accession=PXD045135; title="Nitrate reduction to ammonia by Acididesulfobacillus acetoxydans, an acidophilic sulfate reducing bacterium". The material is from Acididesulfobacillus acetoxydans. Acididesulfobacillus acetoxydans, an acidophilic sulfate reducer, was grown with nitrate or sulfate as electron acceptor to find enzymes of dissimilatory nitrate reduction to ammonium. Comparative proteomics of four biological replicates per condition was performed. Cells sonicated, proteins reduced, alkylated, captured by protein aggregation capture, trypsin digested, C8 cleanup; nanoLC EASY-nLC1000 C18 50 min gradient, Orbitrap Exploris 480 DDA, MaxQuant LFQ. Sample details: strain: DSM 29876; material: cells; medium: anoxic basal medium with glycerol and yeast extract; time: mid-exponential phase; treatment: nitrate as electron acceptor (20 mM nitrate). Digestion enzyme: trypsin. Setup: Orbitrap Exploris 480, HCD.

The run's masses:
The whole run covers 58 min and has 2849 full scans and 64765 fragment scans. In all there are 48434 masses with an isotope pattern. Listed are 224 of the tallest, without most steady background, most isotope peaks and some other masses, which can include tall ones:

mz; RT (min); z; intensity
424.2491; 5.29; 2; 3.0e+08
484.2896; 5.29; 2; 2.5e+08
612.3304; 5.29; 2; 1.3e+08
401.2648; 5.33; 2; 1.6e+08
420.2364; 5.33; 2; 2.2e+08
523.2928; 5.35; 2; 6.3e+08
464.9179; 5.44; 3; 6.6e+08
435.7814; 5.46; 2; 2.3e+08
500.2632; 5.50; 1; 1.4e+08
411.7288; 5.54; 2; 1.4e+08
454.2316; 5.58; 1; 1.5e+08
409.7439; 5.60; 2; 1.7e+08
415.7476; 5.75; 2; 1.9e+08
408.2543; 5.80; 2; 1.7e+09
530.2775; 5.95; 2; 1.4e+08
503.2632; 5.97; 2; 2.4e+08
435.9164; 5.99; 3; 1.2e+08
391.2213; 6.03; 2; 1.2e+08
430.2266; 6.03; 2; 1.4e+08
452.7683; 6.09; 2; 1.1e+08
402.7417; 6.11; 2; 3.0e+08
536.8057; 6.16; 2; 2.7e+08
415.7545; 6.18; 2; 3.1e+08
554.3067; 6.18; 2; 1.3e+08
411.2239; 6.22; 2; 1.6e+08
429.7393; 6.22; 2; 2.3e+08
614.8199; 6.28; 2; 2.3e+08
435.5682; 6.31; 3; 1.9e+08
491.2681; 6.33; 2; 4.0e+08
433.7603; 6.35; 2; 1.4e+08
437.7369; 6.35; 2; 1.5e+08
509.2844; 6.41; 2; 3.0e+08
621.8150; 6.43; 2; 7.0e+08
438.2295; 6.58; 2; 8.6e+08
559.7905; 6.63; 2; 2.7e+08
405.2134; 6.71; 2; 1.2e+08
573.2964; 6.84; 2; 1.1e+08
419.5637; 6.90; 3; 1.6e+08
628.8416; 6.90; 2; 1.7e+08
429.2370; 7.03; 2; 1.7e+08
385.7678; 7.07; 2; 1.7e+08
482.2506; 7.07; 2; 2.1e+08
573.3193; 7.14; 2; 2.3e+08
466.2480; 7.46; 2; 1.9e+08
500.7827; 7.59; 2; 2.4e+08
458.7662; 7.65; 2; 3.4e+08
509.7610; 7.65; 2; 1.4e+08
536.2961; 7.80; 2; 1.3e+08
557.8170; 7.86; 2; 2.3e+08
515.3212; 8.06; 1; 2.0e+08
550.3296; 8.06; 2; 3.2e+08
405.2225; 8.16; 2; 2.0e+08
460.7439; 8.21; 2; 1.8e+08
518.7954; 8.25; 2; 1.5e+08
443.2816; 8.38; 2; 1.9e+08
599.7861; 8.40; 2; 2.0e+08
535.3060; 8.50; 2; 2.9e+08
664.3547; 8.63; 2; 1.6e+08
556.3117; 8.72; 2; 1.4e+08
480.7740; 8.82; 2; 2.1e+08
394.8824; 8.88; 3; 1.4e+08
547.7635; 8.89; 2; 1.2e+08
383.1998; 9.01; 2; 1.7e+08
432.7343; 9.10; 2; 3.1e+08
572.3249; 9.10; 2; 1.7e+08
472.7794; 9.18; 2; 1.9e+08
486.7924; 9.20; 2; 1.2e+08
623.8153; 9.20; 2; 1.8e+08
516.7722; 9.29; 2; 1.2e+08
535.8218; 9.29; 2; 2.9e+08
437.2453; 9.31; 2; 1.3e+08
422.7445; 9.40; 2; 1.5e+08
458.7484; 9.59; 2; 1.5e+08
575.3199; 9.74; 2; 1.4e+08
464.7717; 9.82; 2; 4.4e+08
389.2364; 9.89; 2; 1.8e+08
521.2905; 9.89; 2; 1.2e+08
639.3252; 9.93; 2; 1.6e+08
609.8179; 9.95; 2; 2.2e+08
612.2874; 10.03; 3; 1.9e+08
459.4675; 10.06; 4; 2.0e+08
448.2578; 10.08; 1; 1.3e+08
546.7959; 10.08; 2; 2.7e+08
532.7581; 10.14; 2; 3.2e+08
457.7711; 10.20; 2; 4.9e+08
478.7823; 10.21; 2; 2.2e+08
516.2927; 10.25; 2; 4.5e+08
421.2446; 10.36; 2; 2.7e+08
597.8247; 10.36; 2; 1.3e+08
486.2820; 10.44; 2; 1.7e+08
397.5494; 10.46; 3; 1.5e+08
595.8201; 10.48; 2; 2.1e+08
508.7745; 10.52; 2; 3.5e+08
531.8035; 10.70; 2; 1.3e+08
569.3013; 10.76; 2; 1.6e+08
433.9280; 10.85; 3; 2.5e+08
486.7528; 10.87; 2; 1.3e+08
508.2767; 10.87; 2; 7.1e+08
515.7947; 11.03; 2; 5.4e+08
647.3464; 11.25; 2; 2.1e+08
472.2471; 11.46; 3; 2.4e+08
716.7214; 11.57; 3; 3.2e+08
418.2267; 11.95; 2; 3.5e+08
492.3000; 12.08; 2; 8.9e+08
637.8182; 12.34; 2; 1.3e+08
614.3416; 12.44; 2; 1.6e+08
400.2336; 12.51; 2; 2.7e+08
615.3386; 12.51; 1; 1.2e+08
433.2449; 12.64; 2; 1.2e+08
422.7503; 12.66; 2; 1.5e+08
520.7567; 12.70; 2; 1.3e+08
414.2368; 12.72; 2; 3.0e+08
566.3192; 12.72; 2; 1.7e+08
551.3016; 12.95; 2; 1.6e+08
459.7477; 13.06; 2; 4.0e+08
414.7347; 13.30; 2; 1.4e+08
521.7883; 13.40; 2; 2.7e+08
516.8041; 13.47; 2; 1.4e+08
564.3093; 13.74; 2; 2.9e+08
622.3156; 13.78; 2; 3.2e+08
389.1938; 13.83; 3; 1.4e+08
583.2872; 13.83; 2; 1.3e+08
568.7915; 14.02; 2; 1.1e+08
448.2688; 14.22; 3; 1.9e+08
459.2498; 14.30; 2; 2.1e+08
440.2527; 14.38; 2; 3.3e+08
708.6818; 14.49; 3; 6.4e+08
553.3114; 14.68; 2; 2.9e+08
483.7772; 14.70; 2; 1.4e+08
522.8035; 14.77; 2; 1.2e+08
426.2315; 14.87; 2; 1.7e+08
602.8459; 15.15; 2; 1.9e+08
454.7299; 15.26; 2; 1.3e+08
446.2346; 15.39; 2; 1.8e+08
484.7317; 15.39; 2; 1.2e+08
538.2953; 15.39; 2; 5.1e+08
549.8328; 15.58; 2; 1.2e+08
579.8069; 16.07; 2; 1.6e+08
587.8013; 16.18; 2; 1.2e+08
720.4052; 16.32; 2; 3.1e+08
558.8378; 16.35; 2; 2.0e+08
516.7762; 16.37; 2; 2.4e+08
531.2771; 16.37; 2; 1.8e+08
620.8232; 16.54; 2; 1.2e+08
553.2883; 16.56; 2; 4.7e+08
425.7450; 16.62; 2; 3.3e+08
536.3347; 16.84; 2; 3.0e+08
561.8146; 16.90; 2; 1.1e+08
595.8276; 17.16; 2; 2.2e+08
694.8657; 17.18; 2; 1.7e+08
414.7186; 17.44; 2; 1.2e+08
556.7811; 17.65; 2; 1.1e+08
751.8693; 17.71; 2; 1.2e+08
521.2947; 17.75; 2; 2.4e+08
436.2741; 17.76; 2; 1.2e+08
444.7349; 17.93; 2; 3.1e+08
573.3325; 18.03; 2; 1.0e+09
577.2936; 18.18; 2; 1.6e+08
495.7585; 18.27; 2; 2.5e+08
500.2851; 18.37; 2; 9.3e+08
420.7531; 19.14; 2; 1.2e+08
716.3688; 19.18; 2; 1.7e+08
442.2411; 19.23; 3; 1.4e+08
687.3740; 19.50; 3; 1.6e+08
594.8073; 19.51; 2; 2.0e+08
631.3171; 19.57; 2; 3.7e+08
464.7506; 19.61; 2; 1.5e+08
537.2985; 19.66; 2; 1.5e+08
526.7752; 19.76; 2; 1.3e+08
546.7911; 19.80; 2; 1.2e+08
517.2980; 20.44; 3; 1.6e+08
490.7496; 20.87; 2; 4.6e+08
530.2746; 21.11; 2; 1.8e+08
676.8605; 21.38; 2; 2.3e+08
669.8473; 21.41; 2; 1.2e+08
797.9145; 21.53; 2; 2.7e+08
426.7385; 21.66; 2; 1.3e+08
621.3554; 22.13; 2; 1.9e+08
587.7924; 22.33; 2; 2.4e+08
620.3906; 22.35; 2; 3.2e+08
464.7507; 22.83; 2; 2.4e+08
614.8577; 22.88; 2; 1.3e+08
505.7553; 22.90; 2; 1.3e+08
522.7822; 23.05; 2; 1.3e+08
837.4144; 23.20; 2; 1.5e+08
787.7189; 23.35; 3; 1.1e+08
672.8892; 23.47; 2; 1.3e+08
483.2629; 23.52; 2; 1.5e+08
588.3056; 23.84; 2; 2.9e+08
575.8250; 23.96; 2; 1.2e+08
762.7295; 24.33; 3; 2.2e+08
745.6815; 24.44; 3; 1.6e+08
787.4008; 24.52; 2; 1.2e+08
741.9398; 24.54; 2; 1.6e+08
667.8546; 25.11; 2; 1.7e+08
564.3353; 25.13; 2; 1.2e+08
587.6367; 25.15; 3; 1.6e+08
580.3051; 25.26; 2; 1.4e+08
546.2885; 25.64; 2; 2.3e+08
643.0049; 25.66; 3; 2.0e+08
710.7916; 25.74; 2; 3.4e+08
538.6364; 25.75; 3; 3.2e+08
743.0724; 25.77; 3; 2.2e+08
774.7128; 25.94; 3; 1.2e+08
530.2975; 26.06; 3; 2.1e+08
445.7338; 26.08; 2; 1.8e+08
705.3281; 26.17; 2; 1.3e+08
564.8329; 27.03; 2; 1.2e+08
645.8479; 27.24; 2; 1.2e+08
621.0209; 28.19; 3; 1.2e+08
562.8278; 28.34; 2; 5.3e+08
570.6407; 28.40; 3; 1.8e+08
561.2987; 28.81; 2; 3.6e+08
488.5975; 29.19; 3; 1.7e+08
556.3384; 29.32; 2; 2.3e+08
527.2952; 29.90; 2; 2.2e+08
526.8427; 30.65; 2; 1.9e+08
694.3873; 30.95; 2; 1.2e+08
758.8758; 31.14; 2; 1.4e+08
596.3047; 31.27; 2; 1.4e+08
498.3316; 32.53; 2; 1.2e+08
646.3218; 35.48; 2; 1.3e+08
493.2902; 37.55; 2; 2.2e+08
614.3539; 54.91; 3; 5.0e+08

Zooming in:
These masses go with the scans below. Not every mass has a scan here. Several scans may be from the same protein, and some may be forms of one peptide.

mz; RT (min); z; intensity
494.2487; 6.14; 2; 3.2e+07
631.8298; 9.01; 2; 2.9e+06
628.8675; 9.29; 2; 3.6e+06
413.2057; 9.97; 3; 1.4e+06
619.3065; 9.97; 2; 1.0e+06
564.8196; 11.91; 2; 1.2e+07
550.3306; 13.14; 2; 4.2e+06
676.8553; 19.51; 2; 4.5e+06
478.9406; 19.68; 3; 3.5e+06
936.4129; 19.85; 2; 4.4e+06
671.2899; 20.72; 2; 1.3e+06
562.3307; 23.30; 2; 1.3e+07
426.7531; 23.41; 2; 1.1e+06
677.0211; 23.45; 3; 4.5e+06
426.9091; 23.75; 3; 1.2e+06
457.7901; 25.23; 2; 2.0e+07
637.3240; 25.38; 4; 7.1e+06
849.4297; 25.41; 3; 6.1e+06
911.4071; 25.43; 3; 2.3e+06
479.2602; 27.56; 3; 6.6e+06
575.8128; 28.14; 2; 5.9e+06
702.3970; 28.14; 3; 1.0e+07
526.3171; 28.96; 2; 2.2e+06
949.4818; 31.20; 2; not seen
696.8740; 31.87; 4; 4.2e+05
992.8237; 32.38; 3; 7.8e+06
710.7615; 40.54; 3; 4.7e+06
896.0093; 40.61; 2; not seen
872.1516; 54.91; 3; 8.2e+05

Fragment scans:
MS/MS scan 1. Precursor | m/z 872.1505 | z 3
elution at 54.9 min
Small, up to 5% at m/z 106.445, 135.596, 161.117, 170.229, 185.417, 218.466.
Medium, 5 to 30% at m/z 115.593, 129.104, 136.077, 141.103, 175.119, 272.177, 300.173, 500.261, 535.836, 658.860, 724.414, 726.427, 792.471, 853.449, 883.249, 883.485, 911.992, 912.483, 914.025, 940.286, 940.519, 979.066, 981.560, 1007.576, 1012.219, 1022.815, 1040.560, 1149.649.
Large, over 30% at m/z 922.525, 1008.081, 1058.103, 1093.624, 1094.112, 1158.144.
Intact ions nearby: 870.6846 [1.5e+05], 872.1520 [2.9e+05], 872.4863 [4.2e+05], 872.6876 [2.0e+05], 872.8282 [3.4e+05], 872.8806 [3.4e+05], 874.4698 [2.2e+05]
Assignment: LWEATGIPYGELVDRLITLGLER
P(correct): 90%
Next best: -
From: D-alanine--D-alanine ligase (ddl, A0A8S0VXI6)
Ions assigned:
Imm-Y	136.077
y1	175.119
a2	272.177
b2	300.173
y9^2+	535.836
y14^2+	792.471
y16^2+	922.525
y17^2+	979.066
y18^2+	1007.576
y18^2+ isotope	1008.081
y19^2+	1058.103
y20^2+	1093.624
y21^2+	1158.144

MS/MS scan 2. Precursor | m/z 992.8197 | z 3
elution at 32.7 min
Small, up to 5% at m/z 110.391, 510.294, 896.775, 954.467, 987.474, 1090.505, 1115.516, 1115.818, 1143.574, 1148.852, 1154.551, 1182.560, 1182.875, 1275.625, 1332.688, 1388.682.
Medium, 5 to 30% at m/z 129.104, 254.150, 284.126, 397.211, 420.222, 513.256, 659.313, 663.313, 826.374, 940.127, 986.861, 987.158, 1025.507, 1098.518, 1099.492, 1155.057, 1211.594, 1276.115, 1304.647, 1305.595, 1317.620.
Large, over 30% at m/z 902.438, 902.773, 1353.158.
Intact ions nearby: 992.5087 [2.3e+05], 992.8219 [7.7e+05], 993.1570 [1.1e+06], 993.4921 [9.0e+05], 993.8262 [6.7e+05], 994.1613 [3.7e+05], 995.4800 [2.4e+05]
Assignment: ASLPGEILPAREFYDYEAKYQDSASR
P(correct): 90%
Next best: -
From: D-alanine--D-alanine ligase (ddl, A0A8S0VXI6)
Ions assigned:
b3-H2O	254.150
int. PGE	284.126
int. LPGE	397.211
y4	420.222
int. PGEIL	510.294
y9^2+	513.256
y11^2+	659.313
y6	663.313
y7	826.374
y23^3+	902.438
y23^3+ isotope	902.773
y24^3+	940.127
y8	954.467
precursor-NH3^3+	987.158
y9	1025.507
y18^2+	1098.518
y10	1154.551
y19^2+	1155.057
y20^2+	1211.594
y21^2+	1276.115
y22^2+	1304.647
y11	1317.620
y23^2+	1353.158

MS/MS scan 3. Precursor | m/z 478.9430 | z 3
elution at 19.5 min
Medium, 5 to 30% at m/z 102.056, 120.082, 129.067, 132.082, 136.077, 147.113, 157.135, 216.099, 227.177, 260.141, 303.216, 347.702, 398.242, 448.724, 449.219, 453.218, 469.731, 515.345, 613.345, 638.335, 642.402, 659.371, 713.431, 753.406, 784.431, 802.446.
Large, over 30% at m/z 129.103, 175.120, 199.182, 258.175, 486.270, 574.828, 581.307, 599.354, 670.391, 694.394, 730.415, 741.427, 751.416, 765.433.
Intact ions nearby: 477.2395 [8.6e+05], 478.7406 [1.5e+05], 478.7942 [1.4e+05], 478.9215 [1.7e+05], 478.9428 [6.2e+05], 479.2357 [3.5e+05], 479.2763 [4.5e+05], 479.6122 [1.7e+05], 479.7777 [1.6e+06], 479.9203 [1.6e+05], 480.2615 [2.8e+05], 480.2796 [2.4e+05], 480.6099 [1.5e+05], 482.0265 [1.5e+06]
Assignment: RSLELAAIYDRK
P(correct): 99%
Next best: -
From: D-alanine--D-alanine ligase (ddl, A0A8S0VXI6)
Ions assigned:
Imm-E	102.056
y1-H2O	129.103
Imm-Y	136.077
y1	147.113
y2	303.216
y5^2+	347.702
b4	486.270
y4	581.307
b5	599.354
b6	670.391
y5	694.394
a7	713.431
b7	741.427
y6	765.433

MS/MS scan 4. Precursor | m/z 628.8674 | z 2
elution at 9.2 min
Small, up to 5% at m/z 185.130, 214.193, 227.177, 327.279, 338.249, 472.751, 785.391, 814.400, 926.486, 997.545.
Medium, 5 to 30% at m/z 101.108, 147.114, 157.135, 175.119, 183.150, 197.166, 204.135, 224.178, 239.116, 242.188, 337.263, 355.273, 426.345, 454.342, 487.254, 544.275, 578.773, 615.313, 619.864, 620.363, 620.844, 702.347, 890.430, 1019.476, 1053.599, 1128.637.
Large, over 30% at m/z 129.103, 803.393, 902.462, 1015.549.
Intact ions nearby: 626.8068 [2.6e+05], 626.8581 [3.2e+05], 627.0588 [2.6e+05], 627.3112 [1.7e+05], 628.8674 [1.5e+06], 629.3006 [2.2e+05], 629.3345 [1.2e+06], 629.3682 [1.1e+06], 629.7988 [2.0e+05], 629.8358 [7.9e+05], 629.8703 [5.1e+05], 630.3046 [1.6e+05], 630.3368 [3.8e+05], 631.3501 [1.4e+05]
Assignment: KILVTSAGPGEGK
P(correct): 99%
Next best: -
From: non-specific protein-tyrosine kinase (DEACI_2068, A0A8S0X7B2)
Ions assigned:
a1	101.108
y1-H2O	129.103
y1	147.114
y2	204.135
a2	214.193
b2-H2O	224.178
int. IL	227.177
b2	242.188
a3	327.279
b3-H2O	337.263
b3-NH3	338.249
b3	355.273
a4	426.345
b4	454.342
y5	487.254
y6	544.275
y7	615.313
precursor-H2O^2+	619.864
precursor-H2O^2+ isotope	620.363
y8	702.347
y9-H2O	785.391
y9	803.393
y10	902.462
y11-H2O	997.545
y11	1015.549
b11	1053.599
y12	1128.637

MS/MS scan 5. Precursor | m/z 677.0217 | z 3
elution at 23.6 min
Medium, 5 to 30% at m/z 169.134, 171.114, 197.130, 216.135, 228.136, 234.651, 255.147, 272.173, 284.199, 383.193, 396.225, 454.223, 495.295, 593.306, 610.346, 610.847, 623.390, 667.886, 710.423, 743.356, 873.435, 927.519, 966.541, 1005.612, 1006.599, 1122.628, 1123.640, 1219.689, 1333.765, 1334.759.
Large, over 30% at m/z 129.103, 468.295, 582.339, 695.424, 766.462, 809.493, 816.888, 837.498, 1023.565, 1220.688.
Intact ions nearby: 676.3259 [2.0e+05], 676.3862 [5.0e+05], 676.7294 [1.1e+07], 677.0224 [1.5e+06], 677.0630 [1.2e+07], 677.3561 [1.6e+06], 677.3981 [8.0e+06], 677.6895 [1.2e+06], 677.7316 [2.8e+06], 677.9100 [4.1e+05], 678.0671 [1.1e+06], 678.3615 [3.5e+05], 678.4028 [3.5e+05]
Assignment: VALLFGGQSGEHEVSVNSAK
P(correct): 60%
Next best: -
From: D-alanine--D-alanine ligase (ddl, A0A8S0VXI6), if the peptide is right
Ions assigned:
y1-H2O	129.103
b2	171.114
b3	284.199
y15^2+	743.356
y16^2+	816.888
y17^2+	873.435
Likely also present: VSKPGLQVPVGEAAINPVPR, charge 3, m/z 676.73; its peaks: y2 272.173, y4 468.295, y5 582.339, y6 695.424, b7 710.423, y7 766.462, b8 809.493, y8 837.498, y9 966.541, b10 1005.612, y10 1023.565, y11 1122.628, y12 1219.689, b14 1333.765

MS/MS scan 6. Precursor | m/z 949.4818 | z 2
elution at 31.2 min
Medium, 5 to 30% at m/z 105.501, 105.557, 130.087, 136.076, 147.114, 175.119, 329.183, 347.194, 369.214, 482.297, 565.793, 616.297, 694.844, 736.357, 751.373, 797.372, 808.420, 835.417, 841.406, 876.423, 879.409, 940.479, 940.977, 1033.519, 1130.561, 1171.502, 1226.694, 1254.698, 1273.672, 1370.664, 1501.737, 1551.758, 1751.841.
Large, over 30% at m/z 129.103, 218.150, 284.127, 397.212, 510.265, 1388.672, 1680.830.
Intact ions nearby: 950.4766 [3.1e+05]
Assignment: PGEILPAREFYDYEAK
P(correct): 90%
Next best: -
From: D-alanine--D-alanine ligase (ddl, A0A8S0VXI6)
Ions assigned:
y1-H2O	129.103
y1-NH3	130.087
Imm-Y	136.076
y1	147.114
y2	218.150
b3	284.127
y3-H2O	329.183
y3	347.194
a4	369.214
b4	397.212
y4	510.265
b12^2+	694.844
y12^2+	751.373
b15^2+	876.423
precursor-H2O^2+	940.479
precursor-NH3^2+	940.977
b11	1273.672
b12-H2O	1370.664
b12	1388.672
y12	1501.737
b13	1551.758
b14	1680.830
b15	1751.841

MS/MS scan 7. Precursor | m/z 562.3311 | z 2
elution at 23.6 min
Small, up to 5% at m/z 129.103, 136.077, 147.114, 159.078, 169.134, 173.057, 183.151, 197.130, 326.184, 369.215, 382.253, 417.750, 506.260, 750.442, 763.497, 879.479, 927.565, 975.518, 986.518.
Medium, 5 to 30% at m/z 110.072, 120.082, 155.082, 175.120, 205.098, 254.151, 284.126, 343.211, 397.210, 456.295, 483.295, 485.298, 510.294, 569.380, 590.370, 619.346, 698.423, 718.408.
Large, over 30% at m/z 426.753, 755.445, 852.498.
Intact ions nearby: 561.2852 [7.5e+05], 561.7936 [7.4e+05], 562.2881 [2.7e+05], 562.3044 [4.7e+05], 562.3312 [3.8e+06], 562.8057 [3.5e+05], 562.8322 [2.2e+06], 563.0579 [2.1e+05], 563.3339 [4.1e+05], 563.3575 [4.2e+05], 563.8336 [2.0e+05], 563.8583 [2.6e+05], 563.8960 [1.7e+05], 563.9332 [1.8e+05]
Assignment: ASLPGEILPAR
P(correct): 99%
Next best: -
From: D-alanine--D-alanine ligase (ddl, A0A8S0VXI6)
Ions assigned:
int. PG	155.082
b2	159.078
y1	175.120
b3-H2O	254.151
int. PGE	284.126
y3-NH3	326.184
y3	343.211
b4	369.215
int. LPGE	397.210
y8-H2O^2+	417.750
y8^2+	426.753
y4	456.295
y9^2+	483.295
int. PGEIL	510.294
y5	569.380
y6	698.423
y7	755.445
y8	852.498

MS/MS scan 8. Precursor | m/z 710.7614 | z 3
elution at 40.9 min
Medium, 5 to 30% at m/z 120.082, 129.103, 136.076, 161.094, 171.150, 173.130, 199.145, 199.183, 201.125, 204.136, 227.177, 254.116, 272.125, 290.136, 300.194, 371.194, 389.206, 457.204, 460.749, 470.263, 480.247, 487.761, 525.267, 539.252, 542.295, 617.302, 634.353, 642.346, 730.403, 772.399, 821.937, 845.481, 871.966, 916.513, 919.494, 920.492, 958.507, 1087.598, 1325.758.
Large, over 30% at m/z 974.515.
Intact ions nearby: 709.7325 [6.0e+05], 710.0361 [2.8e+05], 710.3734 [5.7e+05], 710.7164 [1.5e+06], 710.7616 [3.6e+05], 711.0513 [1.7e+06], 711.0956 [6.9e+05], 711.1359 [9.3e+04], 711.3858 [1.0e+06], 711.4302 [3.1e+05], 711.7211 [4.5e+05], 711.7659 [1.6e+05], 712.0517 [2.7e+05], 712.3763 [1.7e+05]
Assignment: LLIPAPLSPALQADLQATAVK
P(correct): 60%
Next best: -
From: D-alanine--D-alanine ligase (ddl, A0A8S0VXI6), if the peptide is right
Ions assigned:
y1-H2O	129.103
a2	199.183
y4-NH3^2+	201.125
b2	227.177
y3-NH3	300.194
y8	845.481
y9	916.513
y13	1325.758
Likely also present: TSTVVVGGDNLLPFLHFEGK, charge 3, m/z 710.72; its peaks: y2 204.136, b3 290.136, b4 389.206, y4 480.247, y5 617.302, y8 974.515, y9 1087.598

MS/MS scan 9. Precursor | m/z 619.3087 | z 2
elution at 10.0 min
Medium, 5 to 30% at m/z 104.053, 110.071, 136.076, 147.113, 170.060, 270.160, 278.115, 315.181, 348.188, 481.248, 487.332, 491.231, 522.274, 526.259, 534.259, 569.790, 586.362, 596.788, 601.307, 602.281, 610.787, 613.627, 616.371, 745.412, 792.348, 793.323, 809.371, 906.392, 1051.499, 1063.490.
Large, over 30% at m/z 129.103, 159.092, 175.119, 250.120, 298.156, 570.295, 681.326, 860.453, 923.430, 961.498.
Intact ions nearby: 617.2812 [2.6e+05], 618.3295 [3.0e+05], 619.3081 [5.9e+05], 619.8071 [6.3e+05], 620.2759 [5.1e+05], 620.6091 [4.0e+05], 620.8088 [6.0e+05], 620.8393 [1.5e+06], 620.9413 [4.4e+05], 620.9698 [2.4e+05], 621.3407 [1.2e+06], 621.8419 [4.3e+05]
Assignment: WKNQFGENSK
P(correct): 99%
Next best: -
From: Bifunctional phosphoglucose/phosphomannose isomerase (DEACI_1558, A0A8S0Y2J6)
Ions assigned:
y1-H2O	129.103
y1	147.113
Imm-W	159.092
b2-NH3	298.156
b2	315.181
y3	348.188
y9^2+	526.259
y5	534.259
precursor-NH3^2+	610.787
y6	681.326
y7-NH3	792.348
y7	809.371
y8-NH3	906.392
y8	923.430
y9	1051.499

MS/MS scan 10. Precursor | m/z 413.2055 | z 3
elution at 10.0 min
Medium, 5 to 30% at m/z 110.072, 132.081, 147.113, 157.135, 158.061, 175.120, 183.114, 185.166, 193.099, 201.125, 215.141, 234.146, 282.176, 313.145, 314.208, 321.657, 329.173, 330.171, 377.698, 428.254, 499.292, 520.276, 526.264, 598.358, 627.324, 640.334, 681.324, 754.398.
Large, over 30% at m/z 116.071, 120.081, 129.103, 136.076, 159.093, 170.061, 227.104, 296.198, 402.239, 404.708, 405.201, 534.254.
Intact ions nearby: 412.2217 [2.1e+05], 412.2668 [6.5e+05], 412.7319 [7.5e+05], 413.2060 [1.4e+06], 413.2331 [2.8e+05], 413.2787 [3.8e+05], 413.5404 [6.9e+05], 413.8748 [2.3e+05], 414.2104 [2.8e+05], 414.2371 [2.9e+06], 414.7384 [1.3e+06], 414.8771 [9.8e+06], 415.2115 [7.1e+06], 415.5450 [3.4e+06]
The same neutral mass as scan 9, at another charge and at about the same time. Recurring here: that scan's y1, y5, y6 and y9^2+.
Assignment: WKNQFGENSK
P(correct): 99%
Next best: -
From: Bifunctional phosphoglucose/phosphomannose isomerase (DEACI_1558, A0A8S0Y2J6)
Ions assigned:
Imm-F	120.081
y1-H2O	129.103
y1	147.113
Imm-W	159.093
y2	234.146
y9^2+	526.264
y5	534.254
y6	681.324

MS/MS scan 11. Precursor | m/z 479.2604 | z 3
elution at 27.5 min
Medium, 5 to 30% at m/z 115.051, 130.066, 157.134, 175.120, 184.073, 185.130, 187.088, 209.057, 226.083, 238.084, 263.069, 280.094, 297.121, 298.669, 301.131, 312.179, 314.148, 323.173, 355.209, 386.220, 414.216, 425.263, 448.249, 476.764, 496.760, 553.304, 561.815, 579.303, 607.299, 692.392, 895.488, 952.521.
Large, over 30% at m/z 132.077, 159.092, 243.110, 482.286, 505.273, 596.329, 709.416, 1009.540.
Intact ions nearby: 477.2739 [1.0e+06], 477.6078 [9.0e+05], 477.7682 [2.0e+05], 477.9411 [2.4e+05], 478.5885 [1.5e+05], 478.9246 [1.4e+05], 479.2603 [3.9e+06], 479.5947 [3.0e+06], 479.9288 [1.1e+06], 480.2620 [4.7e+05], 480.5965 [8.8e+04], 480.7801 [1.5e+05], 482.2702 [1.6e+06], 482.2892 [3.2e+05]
Assignment: NQALGGWLNGLHR
P(correct): 99%
Next best: -
From: CoB--CoM heterodisulfide reductase 1 iron-sulfur subunit A (DEACI_0457, A0A8S0W1S7)
Ions assigned:
int. GG	115.051
int. AL-CO	157.134
Imm-W	159.092
y1	175.120
int. AL	185.130
b2-NH3	226.083
b2	243.110
b3-NH3	297.121
y5^2+	298.669
int. GGW	301.131
y2	312.179
b3	314.148
y6^2+	355.209
int. WLN	414.216
y3	425.263
y7^2+	448.249
y8^2+	476.764
y4	482.286
y9-NH3^2+	496.760
y9^2+	505.273
y10-NH3^2+	553.304
y10^2+	561.815
y5-NH3	579.303
y5	596.329
y6-NH3	692.392
y6	709.416
y7	895.488
y8	952.521
y9	1009.540

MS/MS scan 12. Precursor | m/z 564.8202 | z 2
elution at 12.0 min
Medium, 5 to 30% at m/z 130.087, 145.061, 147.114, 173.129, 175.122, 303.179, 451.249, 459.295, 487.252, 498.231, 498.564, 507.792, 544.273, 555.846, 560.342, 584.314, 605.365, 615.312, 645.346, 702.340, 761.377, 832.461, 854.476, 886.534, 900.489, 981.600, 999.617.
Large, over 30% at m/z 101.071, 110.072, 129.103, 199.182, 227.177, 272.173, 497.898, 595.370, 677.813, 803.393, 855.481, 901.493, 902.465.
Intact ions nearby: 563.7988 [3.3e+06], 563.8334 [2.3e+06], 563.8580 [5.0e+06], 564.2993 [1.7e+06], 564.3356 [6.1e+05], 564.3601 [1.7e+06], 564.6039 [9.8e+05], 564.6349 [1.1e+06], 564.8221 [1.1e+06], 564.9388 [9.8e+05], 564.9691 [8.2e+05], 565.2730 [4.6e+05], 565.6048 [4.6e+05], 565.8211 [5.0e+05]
Compared with scan 4, the neutral mass is about 128.09 Da lighter. Shared peaks include scan 4's y1, y5, y6, y7, y8, y9 and y10. Moved by the same mass: scan 4's b3 to 227.177 (b2 here).
Assignment: ILVTSAGPGEGK
P(correct): 99%
Next best: -
From: non-specific protein-tyrosine kinase (DEACI_2068, A0A8S0X7B2)
Ions assigned:
y1-H2O	129.103
y1-NH3	130.087
y1	147.114
a2	199.182
b2	227.177
y5	487.252
y6	544.273
y7	615.312
y8	702.340
y9	803.393
y10	902.465

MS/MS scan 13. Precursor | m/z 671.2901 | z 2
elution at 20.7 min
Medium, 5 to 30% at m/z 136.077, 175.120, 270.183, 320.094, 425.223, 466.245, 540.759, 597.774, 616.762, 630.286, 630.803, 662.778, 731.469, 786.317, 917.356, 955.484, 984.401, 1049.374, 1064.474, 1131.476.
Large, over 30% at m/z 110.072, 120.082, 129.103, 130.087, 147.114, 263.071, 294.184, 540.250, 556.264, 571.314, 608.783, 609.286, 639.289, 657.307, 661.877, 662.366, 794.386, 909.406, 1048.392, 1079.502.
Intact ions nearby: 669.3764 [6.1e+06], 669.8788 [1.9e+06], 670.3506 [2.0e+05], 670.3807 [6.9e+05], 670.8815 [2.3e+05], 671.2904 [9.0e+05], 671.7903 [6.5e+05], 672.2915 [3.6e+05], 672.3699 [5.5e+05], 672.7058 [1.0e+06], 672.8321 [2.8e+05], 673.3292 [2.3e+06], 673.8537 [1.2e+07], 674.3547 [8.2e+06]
Assignment: M[Oxidation]DGLDHTMMFK
P(correct): 99%
Next best: -
From: UPF0297 protein DEACI_1494 (DEACI_1494, A0A8S0WG36)
Ions assigned:
Imm-H	110.072
Imm-F	120.082
y1-H2O	129.103
y1-NH3	130.087
y1	147.114
b2	263.071
y2	294.184
b3	320.094
y3	425.223
y9^2+	540.250
y4	556.264
y10^2+	597.774
y5-H2O	639.289
y5	657.307
precursor-NH3^2+	662.778
b7	786.317
y6	794.386
y7	909.406
b8	917.356
b9-CH4SO	984.401
b9	1048.392
y9	1079.502

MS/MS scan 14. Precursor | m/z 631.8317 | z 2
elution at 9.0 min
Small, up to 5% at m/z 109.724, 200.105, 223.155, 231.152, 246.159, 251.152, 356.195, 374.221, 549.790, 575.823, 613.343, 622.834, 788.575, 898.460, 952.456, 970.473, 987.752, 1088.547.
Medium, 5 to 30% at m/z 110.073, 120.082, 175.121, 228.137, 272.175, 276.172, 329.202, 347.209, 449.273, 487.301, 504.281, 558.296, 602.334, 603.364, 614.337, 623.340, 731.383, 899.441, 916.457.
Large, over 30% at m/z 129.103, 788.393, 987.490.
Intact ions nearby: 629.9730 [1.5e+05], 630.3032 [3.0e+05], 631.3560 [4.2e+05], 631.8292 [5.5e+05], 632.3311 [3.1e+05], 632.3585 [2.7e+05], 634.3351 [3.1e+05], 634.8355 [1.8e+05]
Assignment: FKAQGEDIQAR
P(correct): 99%
Next best: -
From: UPF0297 protein DEACI_1494 (DEACI_1494, A0A8S0WG36)
Ions assigned:
Imm-F	120.082
y1	175.121
int. AQ	200.105
y2	246.159
b2	276.172
b3-H2O	329.202
b3	347.209
y3	374.221
y4	487.301
y10-NH3^2+	549.790
y10^2+	558.296
y5	602.334
precursor-H2O^2+	622.834
y6	731.383
y7	788.393
y8-H2O	898.460
y8-NH3	899.441
y8	916.457
y9-NH3	970.473
y9	987.490
b10	1088.547

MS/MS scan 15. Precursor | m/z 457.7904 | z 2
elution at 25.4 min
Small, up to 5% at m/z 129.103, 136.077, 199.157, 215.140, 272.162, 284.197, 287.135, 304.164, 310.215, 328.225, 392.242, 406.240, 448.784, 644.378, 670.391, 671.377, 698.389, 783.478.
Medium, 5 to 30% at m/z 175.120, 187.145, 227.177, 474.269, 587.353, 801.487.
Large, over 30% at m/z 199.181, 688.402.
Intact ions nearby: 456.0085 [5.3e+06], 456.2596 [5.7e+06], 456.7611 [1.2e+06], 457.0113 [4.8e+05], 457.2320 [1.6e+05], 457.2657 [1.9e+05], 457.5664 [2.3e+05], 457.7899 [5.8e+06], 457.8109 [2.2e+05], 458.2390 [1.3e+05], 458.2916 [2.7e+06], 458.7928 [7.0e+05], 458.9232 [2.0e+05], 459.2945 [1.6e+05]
Assignment: LITLGLER
P(correct): 99%
Next best: -
From: D-alanine--D-alanine ligase (ddl, A0A8S0VXI6)
Ions assigned:
y1	175.120
int. IT-CO	187.145
a2	199.181
int. IT	215.140
b2	227.177
int. TLG	272.162
int. LGL	284.197
y2-NH3	287.135
y2	304.164
b3-H2O	310.215
b3	328.225
y7-H2O^2+	392.242
precursor-H2O^2+	448.784
y4	474.269
y5	587.353
y6-H2O	670.391
y6-NH3	671.377
y6	688.402
y7-H2O	783.478
y7	801.487

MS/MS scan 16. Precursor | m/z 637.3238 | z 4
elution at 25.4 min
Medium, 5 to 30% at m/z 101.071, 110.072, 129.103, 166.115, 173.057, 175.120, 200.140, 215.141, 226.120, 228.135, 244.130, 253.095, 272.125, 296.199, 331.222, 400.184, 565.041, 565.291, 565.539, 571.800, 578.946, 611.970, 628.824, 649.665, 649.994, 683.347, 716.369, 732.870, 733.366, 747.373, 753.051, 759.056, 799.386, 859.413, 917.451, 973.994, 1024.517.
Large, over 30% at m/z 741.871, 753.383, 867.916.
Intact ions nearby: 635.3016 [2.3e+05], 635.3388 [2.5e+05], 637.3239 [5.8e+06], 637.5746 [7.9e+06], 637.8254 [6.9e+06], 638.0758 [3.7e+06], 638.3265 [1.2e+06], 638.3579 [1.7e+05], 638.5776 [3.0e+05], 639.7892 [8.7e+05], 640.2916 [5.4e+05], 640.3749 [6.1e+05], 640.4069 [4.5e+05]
Assignment: DGVQVTLVHDPENPHFMALDRR
P(correct): 99%
Next best: -
From: D-alanine--D-alanine ligase (ddl, A0A8S0VXI6)
Ions assigned:
Imm-Q	101.071
Imm-H	110.072
y2^2+	166.115
b2	173.057
y1	175.120
int. VQ-CO	200.140
int. TL	215.141
int. VQ	228.135
a3	244.130
int. HD	253.095
b3	272.125
y2	331.222
b4	400.184
y9^2+	571.800
y14^3+	578.946
y15^3+	611.970
y10^2+	628.824
y16^3+	649.665
y16^3+ isotope	649.994
y17^3+	683.347
y18^3+	716.369
y12-H2O^2+	732.870
y12-H2O^2+ isotope	733.366
y12^2+	741.871
y19^3+	759.056
y13^2+	799.386
y14^2+	867.916
y15^2+	917.451
y16^2+	973.994
y17^2+	1024.517

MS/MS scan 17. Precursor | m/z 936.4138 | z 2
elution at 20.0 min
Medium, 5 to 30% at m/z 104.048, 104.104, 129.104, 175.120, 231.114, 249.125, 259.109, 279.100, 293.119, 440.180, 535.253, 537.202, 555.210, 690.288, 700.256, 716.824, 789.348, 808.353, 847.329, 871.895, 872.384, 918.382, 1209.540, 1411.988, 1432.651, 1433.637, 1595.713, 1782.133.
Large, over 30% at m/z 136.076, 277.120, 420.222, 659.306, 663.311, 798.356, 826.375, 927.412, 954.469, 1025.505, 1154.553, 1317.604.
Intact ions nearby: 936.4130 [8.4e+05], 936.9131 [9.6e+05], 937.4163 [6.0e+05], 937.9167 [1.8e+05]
Relative to scan 2, this peptide measures about 1104.62 Da lighter. Shared peaks include that scan's y4, y6, y7, y8, y9, y10, y11 and y11^2+.
Assignment: EFYDYEAKYQDSASR
P(correct): 99%
Next best: -
From: D-alanine--D-alanine ligase (ddl, A0A8S0VXI6)
Ions assigned:
Imm-Y	136.076
y1	175.120
a2	249.125
b2-H2O	259.109
b2	277.120
int. YD	279.100
y4	420.222
b3	440.180
y5	535.253
b4-H2O	537.202
b4	555.210
y11^2+	659.306
y6	663.311
b5-H2O	700.256
y12^2+	716.824
y13-H2O^2+	789.348
y13^2+	798.356
y7-H2O	808.353
y7	826.375
b6	847.329
y14^2+	871.895
precursor-H2O^2+	927.412
y8	954.469
y9	1025.505
y10	1154.553
y11	1317.604
y12	1432.651
y13	1595.713

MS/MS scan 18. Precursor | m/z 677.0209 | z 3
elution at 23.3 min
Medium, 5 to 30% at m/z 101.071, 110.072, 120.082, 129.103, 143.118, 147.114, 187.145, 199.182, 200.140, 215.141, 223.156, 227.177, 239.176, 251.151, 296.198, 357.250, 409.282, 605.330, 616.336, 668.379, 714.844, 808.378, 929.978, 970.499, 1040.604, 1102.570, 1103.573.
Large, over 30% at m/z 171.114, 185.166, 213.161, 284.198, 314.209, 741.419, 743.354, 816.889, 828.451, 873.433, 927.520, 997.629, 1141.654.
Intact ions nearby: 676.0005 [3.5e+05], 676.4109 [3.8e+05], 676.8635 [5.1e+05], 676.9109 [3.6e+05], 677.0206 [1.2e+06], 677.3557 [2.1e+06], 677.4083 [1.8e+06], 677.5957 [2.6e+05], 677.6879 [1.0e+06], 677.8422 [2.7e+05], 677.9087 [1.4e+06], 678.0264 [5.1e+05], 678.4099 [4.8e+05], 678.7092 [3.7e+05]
Assignment: VALLFGGQSGEHEVSVNSAK
P(correct): 90%
Next best: -
From: D-alanine--D-alanine ligase (ddl, A0A8S0VXI6)
Ions assigned:
Imm-Q	101.071
Imm-H	110.072
Imm-F	120.082
y1-H2O	129.103
a2	143.118
y1	147.114
b2	171.114
y2-H2O	200.140
b3	284.198
y6	605.330
y14^2+	714.844
y15^2+	743.354
y16-NH3^2+	808.378
y16^2+	816.889
y17^2+	873.433
y18^2+	929.978
y9	970.499
Likely also present: IVTIVSPESAPIK, charge 2, m/z 677.40; its peaks: b2 213.161, b3 314.209, y3 357.250, y7 741.419, y8 828.451, y9 927.520, y10 1040.604, y11 1141.654

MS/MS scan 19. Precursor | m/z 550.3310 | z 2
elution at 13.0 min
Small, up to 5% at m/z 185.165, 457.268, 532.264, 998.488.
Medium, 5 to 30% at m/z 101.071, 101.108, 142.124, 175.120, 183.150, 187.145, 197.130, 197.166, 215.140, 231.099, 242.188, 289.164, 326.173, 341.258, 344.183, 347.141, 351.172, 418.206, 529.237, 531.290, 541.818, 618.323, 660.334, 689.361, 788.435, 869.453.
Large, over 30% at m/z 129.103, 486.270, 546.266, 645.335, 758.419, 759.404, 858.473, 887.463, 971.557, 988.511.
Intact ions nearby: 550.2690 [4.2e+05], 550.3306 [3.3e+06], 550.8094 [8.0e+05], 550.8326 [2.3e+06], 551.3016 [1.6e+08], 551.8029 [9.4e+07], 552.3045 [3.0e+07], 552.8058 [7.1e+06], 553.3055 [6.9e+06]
Assignment: KIVVEENIR
P(correct): 99%
Next best: -
From: D-alanine--D-alanine ligase (ddl, A0A8S0VXI6)
Ions assigned:
a1	101.108
y1	175.120
b2	242.188
b3	341.258
y4	531.290
precursor-NH3^2+	541.818
y5	660.334
y6	759.404
y7	858.473
y8	971.557
Likely also present: ITELVQEGGR, charge 2, m/z 551.30; its peaks: b2 215.140, y3 289.164, b3 344.183, y4 418.206, b4 457.268, y5 546.266, y6 645.335, y7 758.419, y8 887.463, y9 988.511

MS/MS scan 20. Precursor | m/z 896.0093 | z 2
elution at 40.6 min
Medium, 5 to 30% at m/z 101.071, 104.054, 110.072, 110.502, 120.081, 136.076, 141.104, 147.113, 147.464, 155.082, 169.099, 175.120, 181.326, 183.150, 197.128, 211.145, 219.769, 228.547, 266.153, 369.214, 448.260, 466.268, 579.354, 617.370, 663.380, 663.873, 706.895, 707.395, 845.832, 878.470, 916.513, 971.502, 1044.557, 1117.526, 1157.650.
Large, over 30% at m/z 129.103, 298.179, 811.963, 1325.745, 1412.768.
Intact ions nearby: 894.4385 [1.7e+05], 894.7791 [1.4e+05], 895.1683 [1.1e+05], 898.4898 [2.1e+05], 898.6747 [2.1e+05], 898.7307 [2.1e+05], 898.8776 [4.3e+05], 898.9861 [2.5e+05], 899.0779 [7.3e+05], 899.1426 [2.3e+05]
Assignment: PAPLSPALQADLQATAVK
P(correct): 99%
Next best: -
From: D-alanine--D-alanine ligase (ddl, A0A8S0VXI6)
Ions assigned:
Imm-Q	101.071
y1-H2O	129.103
a2	141.104
y1	147.113
b2	169.099
int. PL-CO	183.150
int. PL	211.145
b3	266.153
int. PLS	298.179
int. APLS	369.214
b5-H2O	448.260
b5	466.268
int. PLSPAL	579.354
y6	617.370
y13^2+	663.380
y14^2+	706.895
y14^2+ isotope	707.395
y16^2+	811.963
y9	916.513
y10	1044.557
y11	1157.650
y13	1325.745
y14	1412.768

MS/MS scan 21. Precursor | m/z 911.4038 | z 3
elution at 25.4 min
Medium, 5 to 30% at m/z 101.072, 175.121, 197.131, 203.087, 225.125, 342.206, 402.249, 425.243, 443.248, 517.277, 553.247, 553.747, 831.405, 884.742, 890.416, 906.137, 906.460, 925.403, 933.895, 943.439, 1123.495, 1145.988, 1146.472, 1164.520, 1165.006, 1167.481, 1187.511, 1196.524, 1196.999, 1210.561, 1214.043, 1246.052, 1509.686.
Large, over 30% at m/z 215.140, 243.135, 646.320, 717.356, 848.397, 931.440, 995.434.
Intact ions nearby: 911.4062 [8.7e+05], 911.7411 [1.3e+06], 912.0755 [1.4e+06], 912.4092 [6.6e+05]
Assignment: ELVTWTHPANDEDTQM[Oxidation]MAEDNLR
P(correct): 98%
Next best: -
From: CoB--CoM heterodisulfide reductase 1 iron-sulfur subunit A (DEACI_0457, A0A8S0W1S7)
Ions assigned:
Imm-Q	101.072
y1	175.121
int. MA	203.087
a2	215.140
b2-H2O	225.125
b2	243.135
b3	342.206
y3	402.249
b4-H2O	425.243
b4	443.248
y4	517.277
y9-H2O^2+	553.247
y9-H2O^2+ isotope	553.747
y5	646.320
y6	717.356
y7	848.397
y8-CH4SO	931.440
y8	995.434
y9	1123.495

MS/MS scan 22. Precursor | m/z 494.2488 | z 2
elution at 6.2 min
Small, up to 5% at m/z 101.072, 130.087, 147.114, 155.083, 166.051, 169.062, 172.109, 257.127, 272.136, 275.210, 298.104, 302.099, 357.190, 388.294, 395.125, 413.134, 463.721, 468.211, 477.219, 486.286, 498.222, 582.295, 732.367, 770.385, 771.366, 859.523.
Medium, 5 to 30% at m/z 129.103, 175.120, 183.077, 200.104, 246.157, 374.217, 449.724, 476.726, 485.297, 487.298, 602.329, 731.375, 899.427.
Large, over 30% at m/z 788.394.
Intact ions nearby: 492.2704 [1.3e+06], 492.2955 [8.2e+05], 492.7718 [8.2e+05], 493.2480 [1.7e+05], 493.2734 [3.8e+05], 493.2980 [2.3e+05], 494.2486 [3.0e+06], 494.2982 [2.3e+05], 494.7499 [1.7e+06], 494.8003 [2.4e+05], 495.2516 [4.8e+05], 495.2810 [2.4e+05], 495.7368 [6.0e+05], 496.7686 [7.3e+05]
Against scan 14, the neutral mass is about 275.17 Da lighter. The peaks in common include scan 14's y1, y2, y3, y4, y5, y6 and y7.
Assignment: AQGEDIQAR
P(correct): 99%
Next best: -
From: UPF0297 protein DEACI_1494 (DEACI_1494, A0A8S0WG36)
Ions assigned:
Imm-Q	101.072
a2	172.109
y1	175.120
b2-NH3	183.077
b2	200.104
y2	246.157
b3	257.127
int. GED	302.099
y3-NH3	357.190
y3	374.217
y8-H2O^2+	449.724
y4	487.298
y5	602.329
y6	731.375
y7-H2O	770.385
y7-NH3	771.366
y7	788.394
y8-NH3	899.427

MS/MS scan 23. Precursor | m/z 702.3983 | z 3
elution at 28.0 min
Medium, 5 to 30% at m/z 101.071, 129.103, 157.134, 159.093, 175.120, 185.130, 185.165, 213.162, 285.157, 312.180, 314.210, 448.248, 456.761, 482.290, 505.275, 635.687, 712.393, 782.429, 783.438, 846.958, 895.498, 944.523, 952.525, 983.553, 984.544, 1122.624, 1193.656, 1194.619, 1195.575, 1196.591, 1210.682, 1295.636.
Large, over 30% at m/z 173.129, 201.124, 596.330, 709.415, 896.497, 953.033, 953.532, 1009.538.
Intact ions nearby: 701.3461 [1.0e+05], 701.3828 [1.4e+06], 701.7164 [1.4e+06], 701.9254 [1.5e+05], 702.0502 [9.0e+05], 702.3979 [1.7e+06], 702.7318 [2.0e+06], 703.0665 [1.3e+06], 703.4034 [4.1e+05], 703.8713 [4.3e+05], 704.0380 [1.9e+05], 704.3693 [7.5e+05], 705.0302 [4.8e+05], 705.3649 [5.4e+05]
Compared with scan 11, the neutral mass is about 669.41 Da heavier. The peaks in common include scan 11's y4, y5, y6, y7, y7^2+, y8, y9 and y9^2+. Shifted by that mass: scan 11's b3 to 983.553 (b9 here).
Assignment: TVLVEKNQALGGWLNGLHR
P(correct): 99%
Next best: -
From: CoB--CoM heterodisulfide reductase 1 iron-sulfur subunit A (DEACI_0457, A0A8S0W1S7)
Ions assigned:
Imm-Q	101.071
int. AL-CO	157.134
Imm-W	159.093
a2	173.129
y1	175.120
int. AL	185.130
int. VL-CO	185.165
b2	201.124
int. VL	213.162
int. LNG	285.157
y2	312.180
b3	314.210
y7^2+	448.248
b8^2+	456.761
y4	482.290
y9^2+	505.275
y5	596.330
y17^3+	635.687
y6	709.415
y14^2+	782.429
y15^2+	846.958
y7	895.498
y16^2+	896.497
y17-NH3^2+	944.523
y8	952.525
y17^2+	953.033
y17^2+ isotope	953.532
b9	983.553
y9	1009.538
y10	1122.624
y11	1193.656
b12	1210.682

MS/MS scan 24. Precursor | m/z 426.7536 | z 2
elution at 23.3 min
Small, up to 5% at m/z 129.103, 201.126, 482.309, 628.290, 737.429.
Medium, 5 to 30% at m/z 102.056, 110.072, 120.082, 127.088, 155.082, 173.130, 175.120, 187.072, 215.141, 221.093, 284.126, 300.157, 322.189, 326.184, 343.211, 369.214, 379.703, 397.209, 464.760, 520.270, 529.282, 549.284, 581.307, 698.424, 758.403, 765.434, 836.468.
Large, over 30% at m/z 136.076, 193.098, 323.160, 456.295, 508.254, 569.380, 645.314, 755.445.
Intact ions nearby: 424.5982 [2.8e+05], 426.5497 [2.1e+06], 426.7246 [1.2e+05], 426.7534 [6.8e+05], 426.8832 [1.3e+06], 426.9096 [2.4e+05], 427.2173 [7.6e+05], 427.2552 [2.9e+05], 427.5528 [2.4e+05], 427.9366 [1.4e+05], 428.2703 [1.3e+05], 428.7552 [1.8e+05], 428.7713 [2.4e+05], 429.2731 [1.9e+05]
Relative to scan 7, this peptide measures about 271.15 Da lighter. Recurring here: scan 7's y1, y3, y4, y5, y6 and y7.
Assignment: PGEILPAR
P(correct): 99%
Next best: -
From: D-alanine--D-alanine ligase (ddl, A0A8S0VXI6)
Ions assigned:
Imm-E	102.056
a2	127.088
b2	155.082
y1	175.120
b3	284.126
int. GEI	300.157
y3-NH3	326.184
y3	343.211
a4	369.214
b4	397.209
y4	456.295
y5	569.380
y6	698.424
y7-H2O	737.429
y7	755.445

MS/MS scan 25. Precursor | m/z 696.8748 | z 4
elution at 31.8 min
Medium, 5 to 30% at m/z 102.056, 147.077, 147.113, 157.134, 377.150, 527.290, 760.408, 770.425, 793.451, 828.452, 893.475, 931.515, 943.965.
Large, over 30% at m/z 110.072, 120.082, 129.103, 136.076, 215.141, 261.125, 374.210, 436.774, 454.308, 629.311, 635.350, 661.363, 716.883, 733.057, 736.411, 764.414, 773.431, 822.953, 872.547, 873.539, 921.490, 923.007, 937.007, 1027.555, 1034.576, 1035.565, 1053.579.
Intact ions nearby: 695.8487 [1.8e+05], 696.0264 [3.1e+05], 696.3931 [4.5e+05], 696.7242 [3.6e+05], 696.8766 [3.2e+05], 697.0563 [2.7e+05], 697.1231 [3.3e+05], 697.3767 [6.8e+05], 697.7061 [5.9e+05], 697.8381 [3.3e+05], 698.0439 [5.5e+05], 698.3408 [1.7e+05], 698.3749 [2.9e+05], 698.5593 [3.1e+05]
Assignment: FDNVITAQKLEELAGQGEIVRPGDGK
P(correct): 60%
Next best: -
From: CoB--CoM heterodisulfide reductase 1 iron-sulfur subunit A (DEACI_0457, A0A8S0W1S7), if the peptide is right
Ions assigned:
Imm-E	102.056
Imm-F	120.082
y1-H2O	129.103
y1	147.113
b3	377.150
y22^3+	770.425
y10	1027.555

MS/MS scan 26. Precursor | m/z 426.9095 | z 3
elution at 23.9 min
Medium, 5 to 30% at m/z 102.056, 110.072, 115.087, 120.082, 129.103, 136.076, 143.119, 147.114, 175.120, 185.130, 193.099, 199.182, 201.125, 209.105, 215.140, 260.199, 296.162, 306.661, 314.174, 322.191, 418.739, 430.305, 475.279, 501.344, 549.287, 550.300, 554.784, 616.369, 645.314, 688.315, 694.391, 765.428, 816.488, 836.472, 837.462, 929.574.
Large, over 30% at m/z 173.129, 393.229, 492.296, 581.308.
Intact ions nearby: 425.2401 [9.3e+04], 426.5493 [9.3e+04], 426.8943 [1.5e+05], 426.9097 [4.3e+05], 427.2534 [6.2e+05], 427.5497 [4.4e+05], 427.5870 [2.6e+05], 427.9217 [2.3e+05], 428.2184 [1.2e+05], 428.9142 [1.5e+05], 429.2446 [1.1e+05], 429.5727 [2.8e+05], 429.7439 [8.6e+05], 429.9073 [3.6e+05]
Compared with scan 3, the neutral mass is about 156.10 Da lighter. The peaks in common include that scan's y1, y4, y5 and y6.
Assignment: SLELAAIYDRK
P(correct): 99%
Next best: -
From: D-alanine--D-alanine ligase (ddl, A0A8S0VXI6)
Ions assigned:
Imm-E	102.056
y1-H2O	129.103
Imm-Y	136.076
y1	147.114
a2	173.129
b2	201.125
int. ELA-H2O	296.162
int. ELA	314.174
y7^2+	418.739
y8^2+	475.279
y4	581.308
y5	694.391
y6	765.428
y7	836.472
Likely also present: AAAHLSLDAGILK, charge 3, m/z 427.25; its peaks: y2 260.199, y4 430.305, y5 501.344, y6 616.369, y8 816.488, y9 929.574

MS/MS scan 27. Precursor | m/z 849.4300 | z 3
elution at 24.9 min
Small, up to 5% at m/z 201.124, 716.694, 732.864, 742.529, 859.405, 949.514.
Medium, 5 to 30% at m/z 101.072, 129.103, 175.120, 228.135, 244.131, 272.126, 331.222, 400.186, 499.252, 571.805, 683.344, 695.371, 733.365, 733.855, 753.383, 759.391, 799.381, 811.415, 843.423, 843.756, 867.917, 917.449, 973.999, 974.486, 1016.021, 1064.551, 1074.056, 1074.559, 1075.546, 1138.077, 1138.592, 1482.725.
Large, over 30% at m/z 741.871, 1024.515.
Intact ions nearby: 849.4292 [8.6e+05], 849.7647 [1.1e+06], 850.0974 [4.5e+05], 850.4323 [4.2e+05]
The same neutral mass as scan 16, at another charge. Recurring here: scan 16's y2, y9^2+, y12^2+, y13^2+, y14^2+, y15^2+, y16^2+ and y17^2+.
Assignment: DGVQVTLVHDPENPHFMALDRR
P(correct): 99%
Next best: -
From: D-alanine--D-alanine ligase (ddl, A0A8S0VXI6)
Ions assigned:
Imm-Q	101.072
y1	175.120
int. VT	201.124
int. VQ	228.135
a3	244.131
b3	272.126
y2	331.222
b4	400.186
b5	499.252
y9^2+	571.805
b7-H2O	695.371
y12-H2O^2+	732.864
y12-NH3^2+	733.365
y12^2+	741.871
y13^2+	799.381
precursor-H2O^3+	843.423
precursor-NH3^3+	843.756
y14-NH3^2+	859.405
y14^2+	867.917
y15^2+	917.449
b9	949.514
y16^2+	973.999
y17-NH3^2+	1016.021
y17^2+	1024.515
b10	1064.551
y18^2+	1074.056
y18^2+ isotope	1074.559
y19^2+	1138.077
y12	1482.725

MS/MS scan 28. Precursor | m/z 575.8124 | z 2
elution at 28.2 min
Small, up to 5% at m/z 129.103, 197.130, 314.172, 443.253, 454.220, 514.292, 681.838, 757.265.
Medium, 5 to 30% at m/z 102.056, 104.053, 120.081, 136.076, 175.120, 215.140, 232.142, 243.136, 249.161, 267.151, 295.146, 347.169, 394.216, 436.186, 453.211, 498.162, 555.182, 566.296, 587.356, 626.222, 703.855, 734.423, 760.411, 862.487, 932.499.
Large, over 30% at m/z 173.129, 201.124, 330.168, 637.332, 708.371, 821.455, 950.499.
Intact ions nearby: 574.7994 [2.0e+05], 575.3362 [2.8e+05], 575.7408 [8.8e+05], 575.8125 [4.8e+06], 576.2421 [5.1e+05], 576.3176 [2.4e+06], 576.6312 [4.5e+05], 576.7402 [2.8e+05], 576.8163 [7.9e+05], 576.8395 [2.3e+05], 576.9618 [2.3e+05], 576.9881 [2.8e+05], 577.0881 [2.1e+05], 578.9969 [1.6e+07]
Compared with scan 26, the neutral mass is about 128.10 Da lighter. The peaks in common include that scan's b2. Moved by the same mass: scan 26's y4 to 453.211 (y3 here), y5 to 566.296 (y4 here), y6 to 637.332 (y5 here), y7 to 708.371 (y6 here).
Assignment: SLELAAIYDR
P(correct): 99%
Next best: -
From: D-alanine--D-alanine ligase (ddl, A0A8S0VXI6)
Ions assigned:
Imm-E	102.056
Imm-Y	136.076
a2	173.129
y1	175.120
b2	201.124
int. LE-CO	215.140
int. LE	243.136
int. ELA	314.172
b3	330.168
y3-NH3	436.186
b4	443.253
y3	453.211
b5	514.292
y4	566.296
y5	637.332
y6	708.371
y7	821.455
y8	950.499

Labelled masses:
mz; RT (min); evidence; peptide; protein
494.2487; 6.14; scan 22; AQGEDIQAR; UPF0297 protein DEACI_1494 (A0A8S0WG36)
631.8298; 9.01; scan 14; FKAQGEDIQAR; UPF0297 protein DEACI_1494 (A0A8S0WG36)
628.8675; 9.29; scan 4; KILVTSAGPGEGK; non-specific protein-tyrosine kinase (A0A8S0X7B2)
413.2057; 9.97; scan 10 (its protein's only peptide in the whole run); WKNQFGENSK; Bifunctional phosphoglucose/phosphomannose isomerase (A0A8S0Y2J6) (rests on one peptide)
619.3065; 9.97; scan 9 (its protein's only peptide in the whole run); WKNQFGENSK; Bifunctional phosphoglucose/phosphomannose isomerase (A0A8S0Y2J6) (rests on one peptide)
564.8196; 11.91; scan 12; ILVTSAGPGEGK; non-specific protein-tyrosine kinase (A0A8S0X7B2)
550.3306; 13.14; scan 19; KIVVEENIR; ddl
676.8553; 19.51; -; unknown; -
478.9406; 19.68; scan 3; RSLELAAIYDRK; ddl
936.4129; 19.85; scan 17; EFYDYEAKYQDSASR; ddl
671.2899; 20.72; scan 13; M[Oxidation]DGLDHTMMFK; UPF0297 protein DEACI_1494 (A0A8S0WG36)
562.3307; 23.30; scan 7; ASLPGEILPAR; ddl
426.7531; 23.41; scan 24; PGEILPAR; ddl
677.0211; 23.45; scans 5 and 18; VALLFGGQSGEHEVSVNSAK; ddl
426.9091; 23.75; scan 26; SLELAAIYDRK; ddl
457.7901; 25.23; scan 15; LITLGLER; ddl
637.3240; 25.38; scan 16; DGVQVTLVHDPENPHFMALDRR; ddl
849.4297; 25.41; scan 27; DGVQVTLVHDPENPHFMALDRR; ddl
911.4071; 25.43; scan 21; ELVTWTHPANDEDTQM[Oxidation]MAEDNLR; CoB--CoM heterodisulfide reductase 1 iron-sulfur subunit A (A0A8S0W1S7)
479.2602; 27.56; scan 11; NQALGGWLNGLHR; CoB--CoM heterodisulfide reductase 1 iron-sulfur subunit A (A0A8S0W1S7)
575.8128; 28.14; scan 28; SLELAAIYDR; ddl
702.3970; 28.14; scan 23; TVLVEKNQALGGWLNGLHR; CoB--CoM heterodisulfide reductase 1 iron-sulfur subunit A (A0A8S0W1S7)
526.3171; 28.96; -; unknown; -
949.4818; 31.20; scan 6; PGEILPAREFYDYEAK; ddl
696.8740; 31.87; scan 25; FDNVITAQKLEELAGQGEIVRPGDGK (uncertain); CoB--CoM heterodisulfide reductase 1 iron-sulfur subunit A (A0A8S0W1S7), if the peptide is right
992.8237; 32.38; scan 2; ASLPGEILPAREFYDYEAKYQDSASR; ddl
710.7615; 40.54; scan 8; LLIPAPLSPALQADLQATAVK (uncertain); ddl, if the peptide is right
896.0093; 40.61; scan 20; PAPLSPALQADLQATAVK; ddl
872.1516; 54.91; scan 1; LWEATGIPYGELVDRLITLGLER; ddl

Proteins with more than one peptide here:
- Scans 1, 2, 3, 6, 7, 15, 16, 17, 18, 19, 20, 24, 26, 27 and 28: 14 peptides of D-alanine--D-alanine ligase (ddl, A0A8S0VXI6). These scans cover residues 8-27, 76-97, 215-234, 250-275, 279-296 and 339-361 of its 373 residues. Scans 5 and 8 may belong here too.
- Scans 4 and 12: 2 peptides of non-specific protein-tyrosine kinase (DEACI_2068, A0A8S0X7B2). These scans cover residues 38-50 of its 247 residues.
- Scans 11, 21 and 23: 3 peptides of CoB--CoM heterodisulfide reductase 1 iron-sulfur subunit A (DEACI_0457, A0A8S0W1S7). These scans cover residues 93-115 and 162-180 of its 738 residues. Scan 25 may belong here too.
- Scans 13, 14 and 22: 3 peptides of UPF0297 protein DEACI_1494 (DEACI_1494, A0A8S0WG36). These scans cover residues 1-20 of its 96 residues.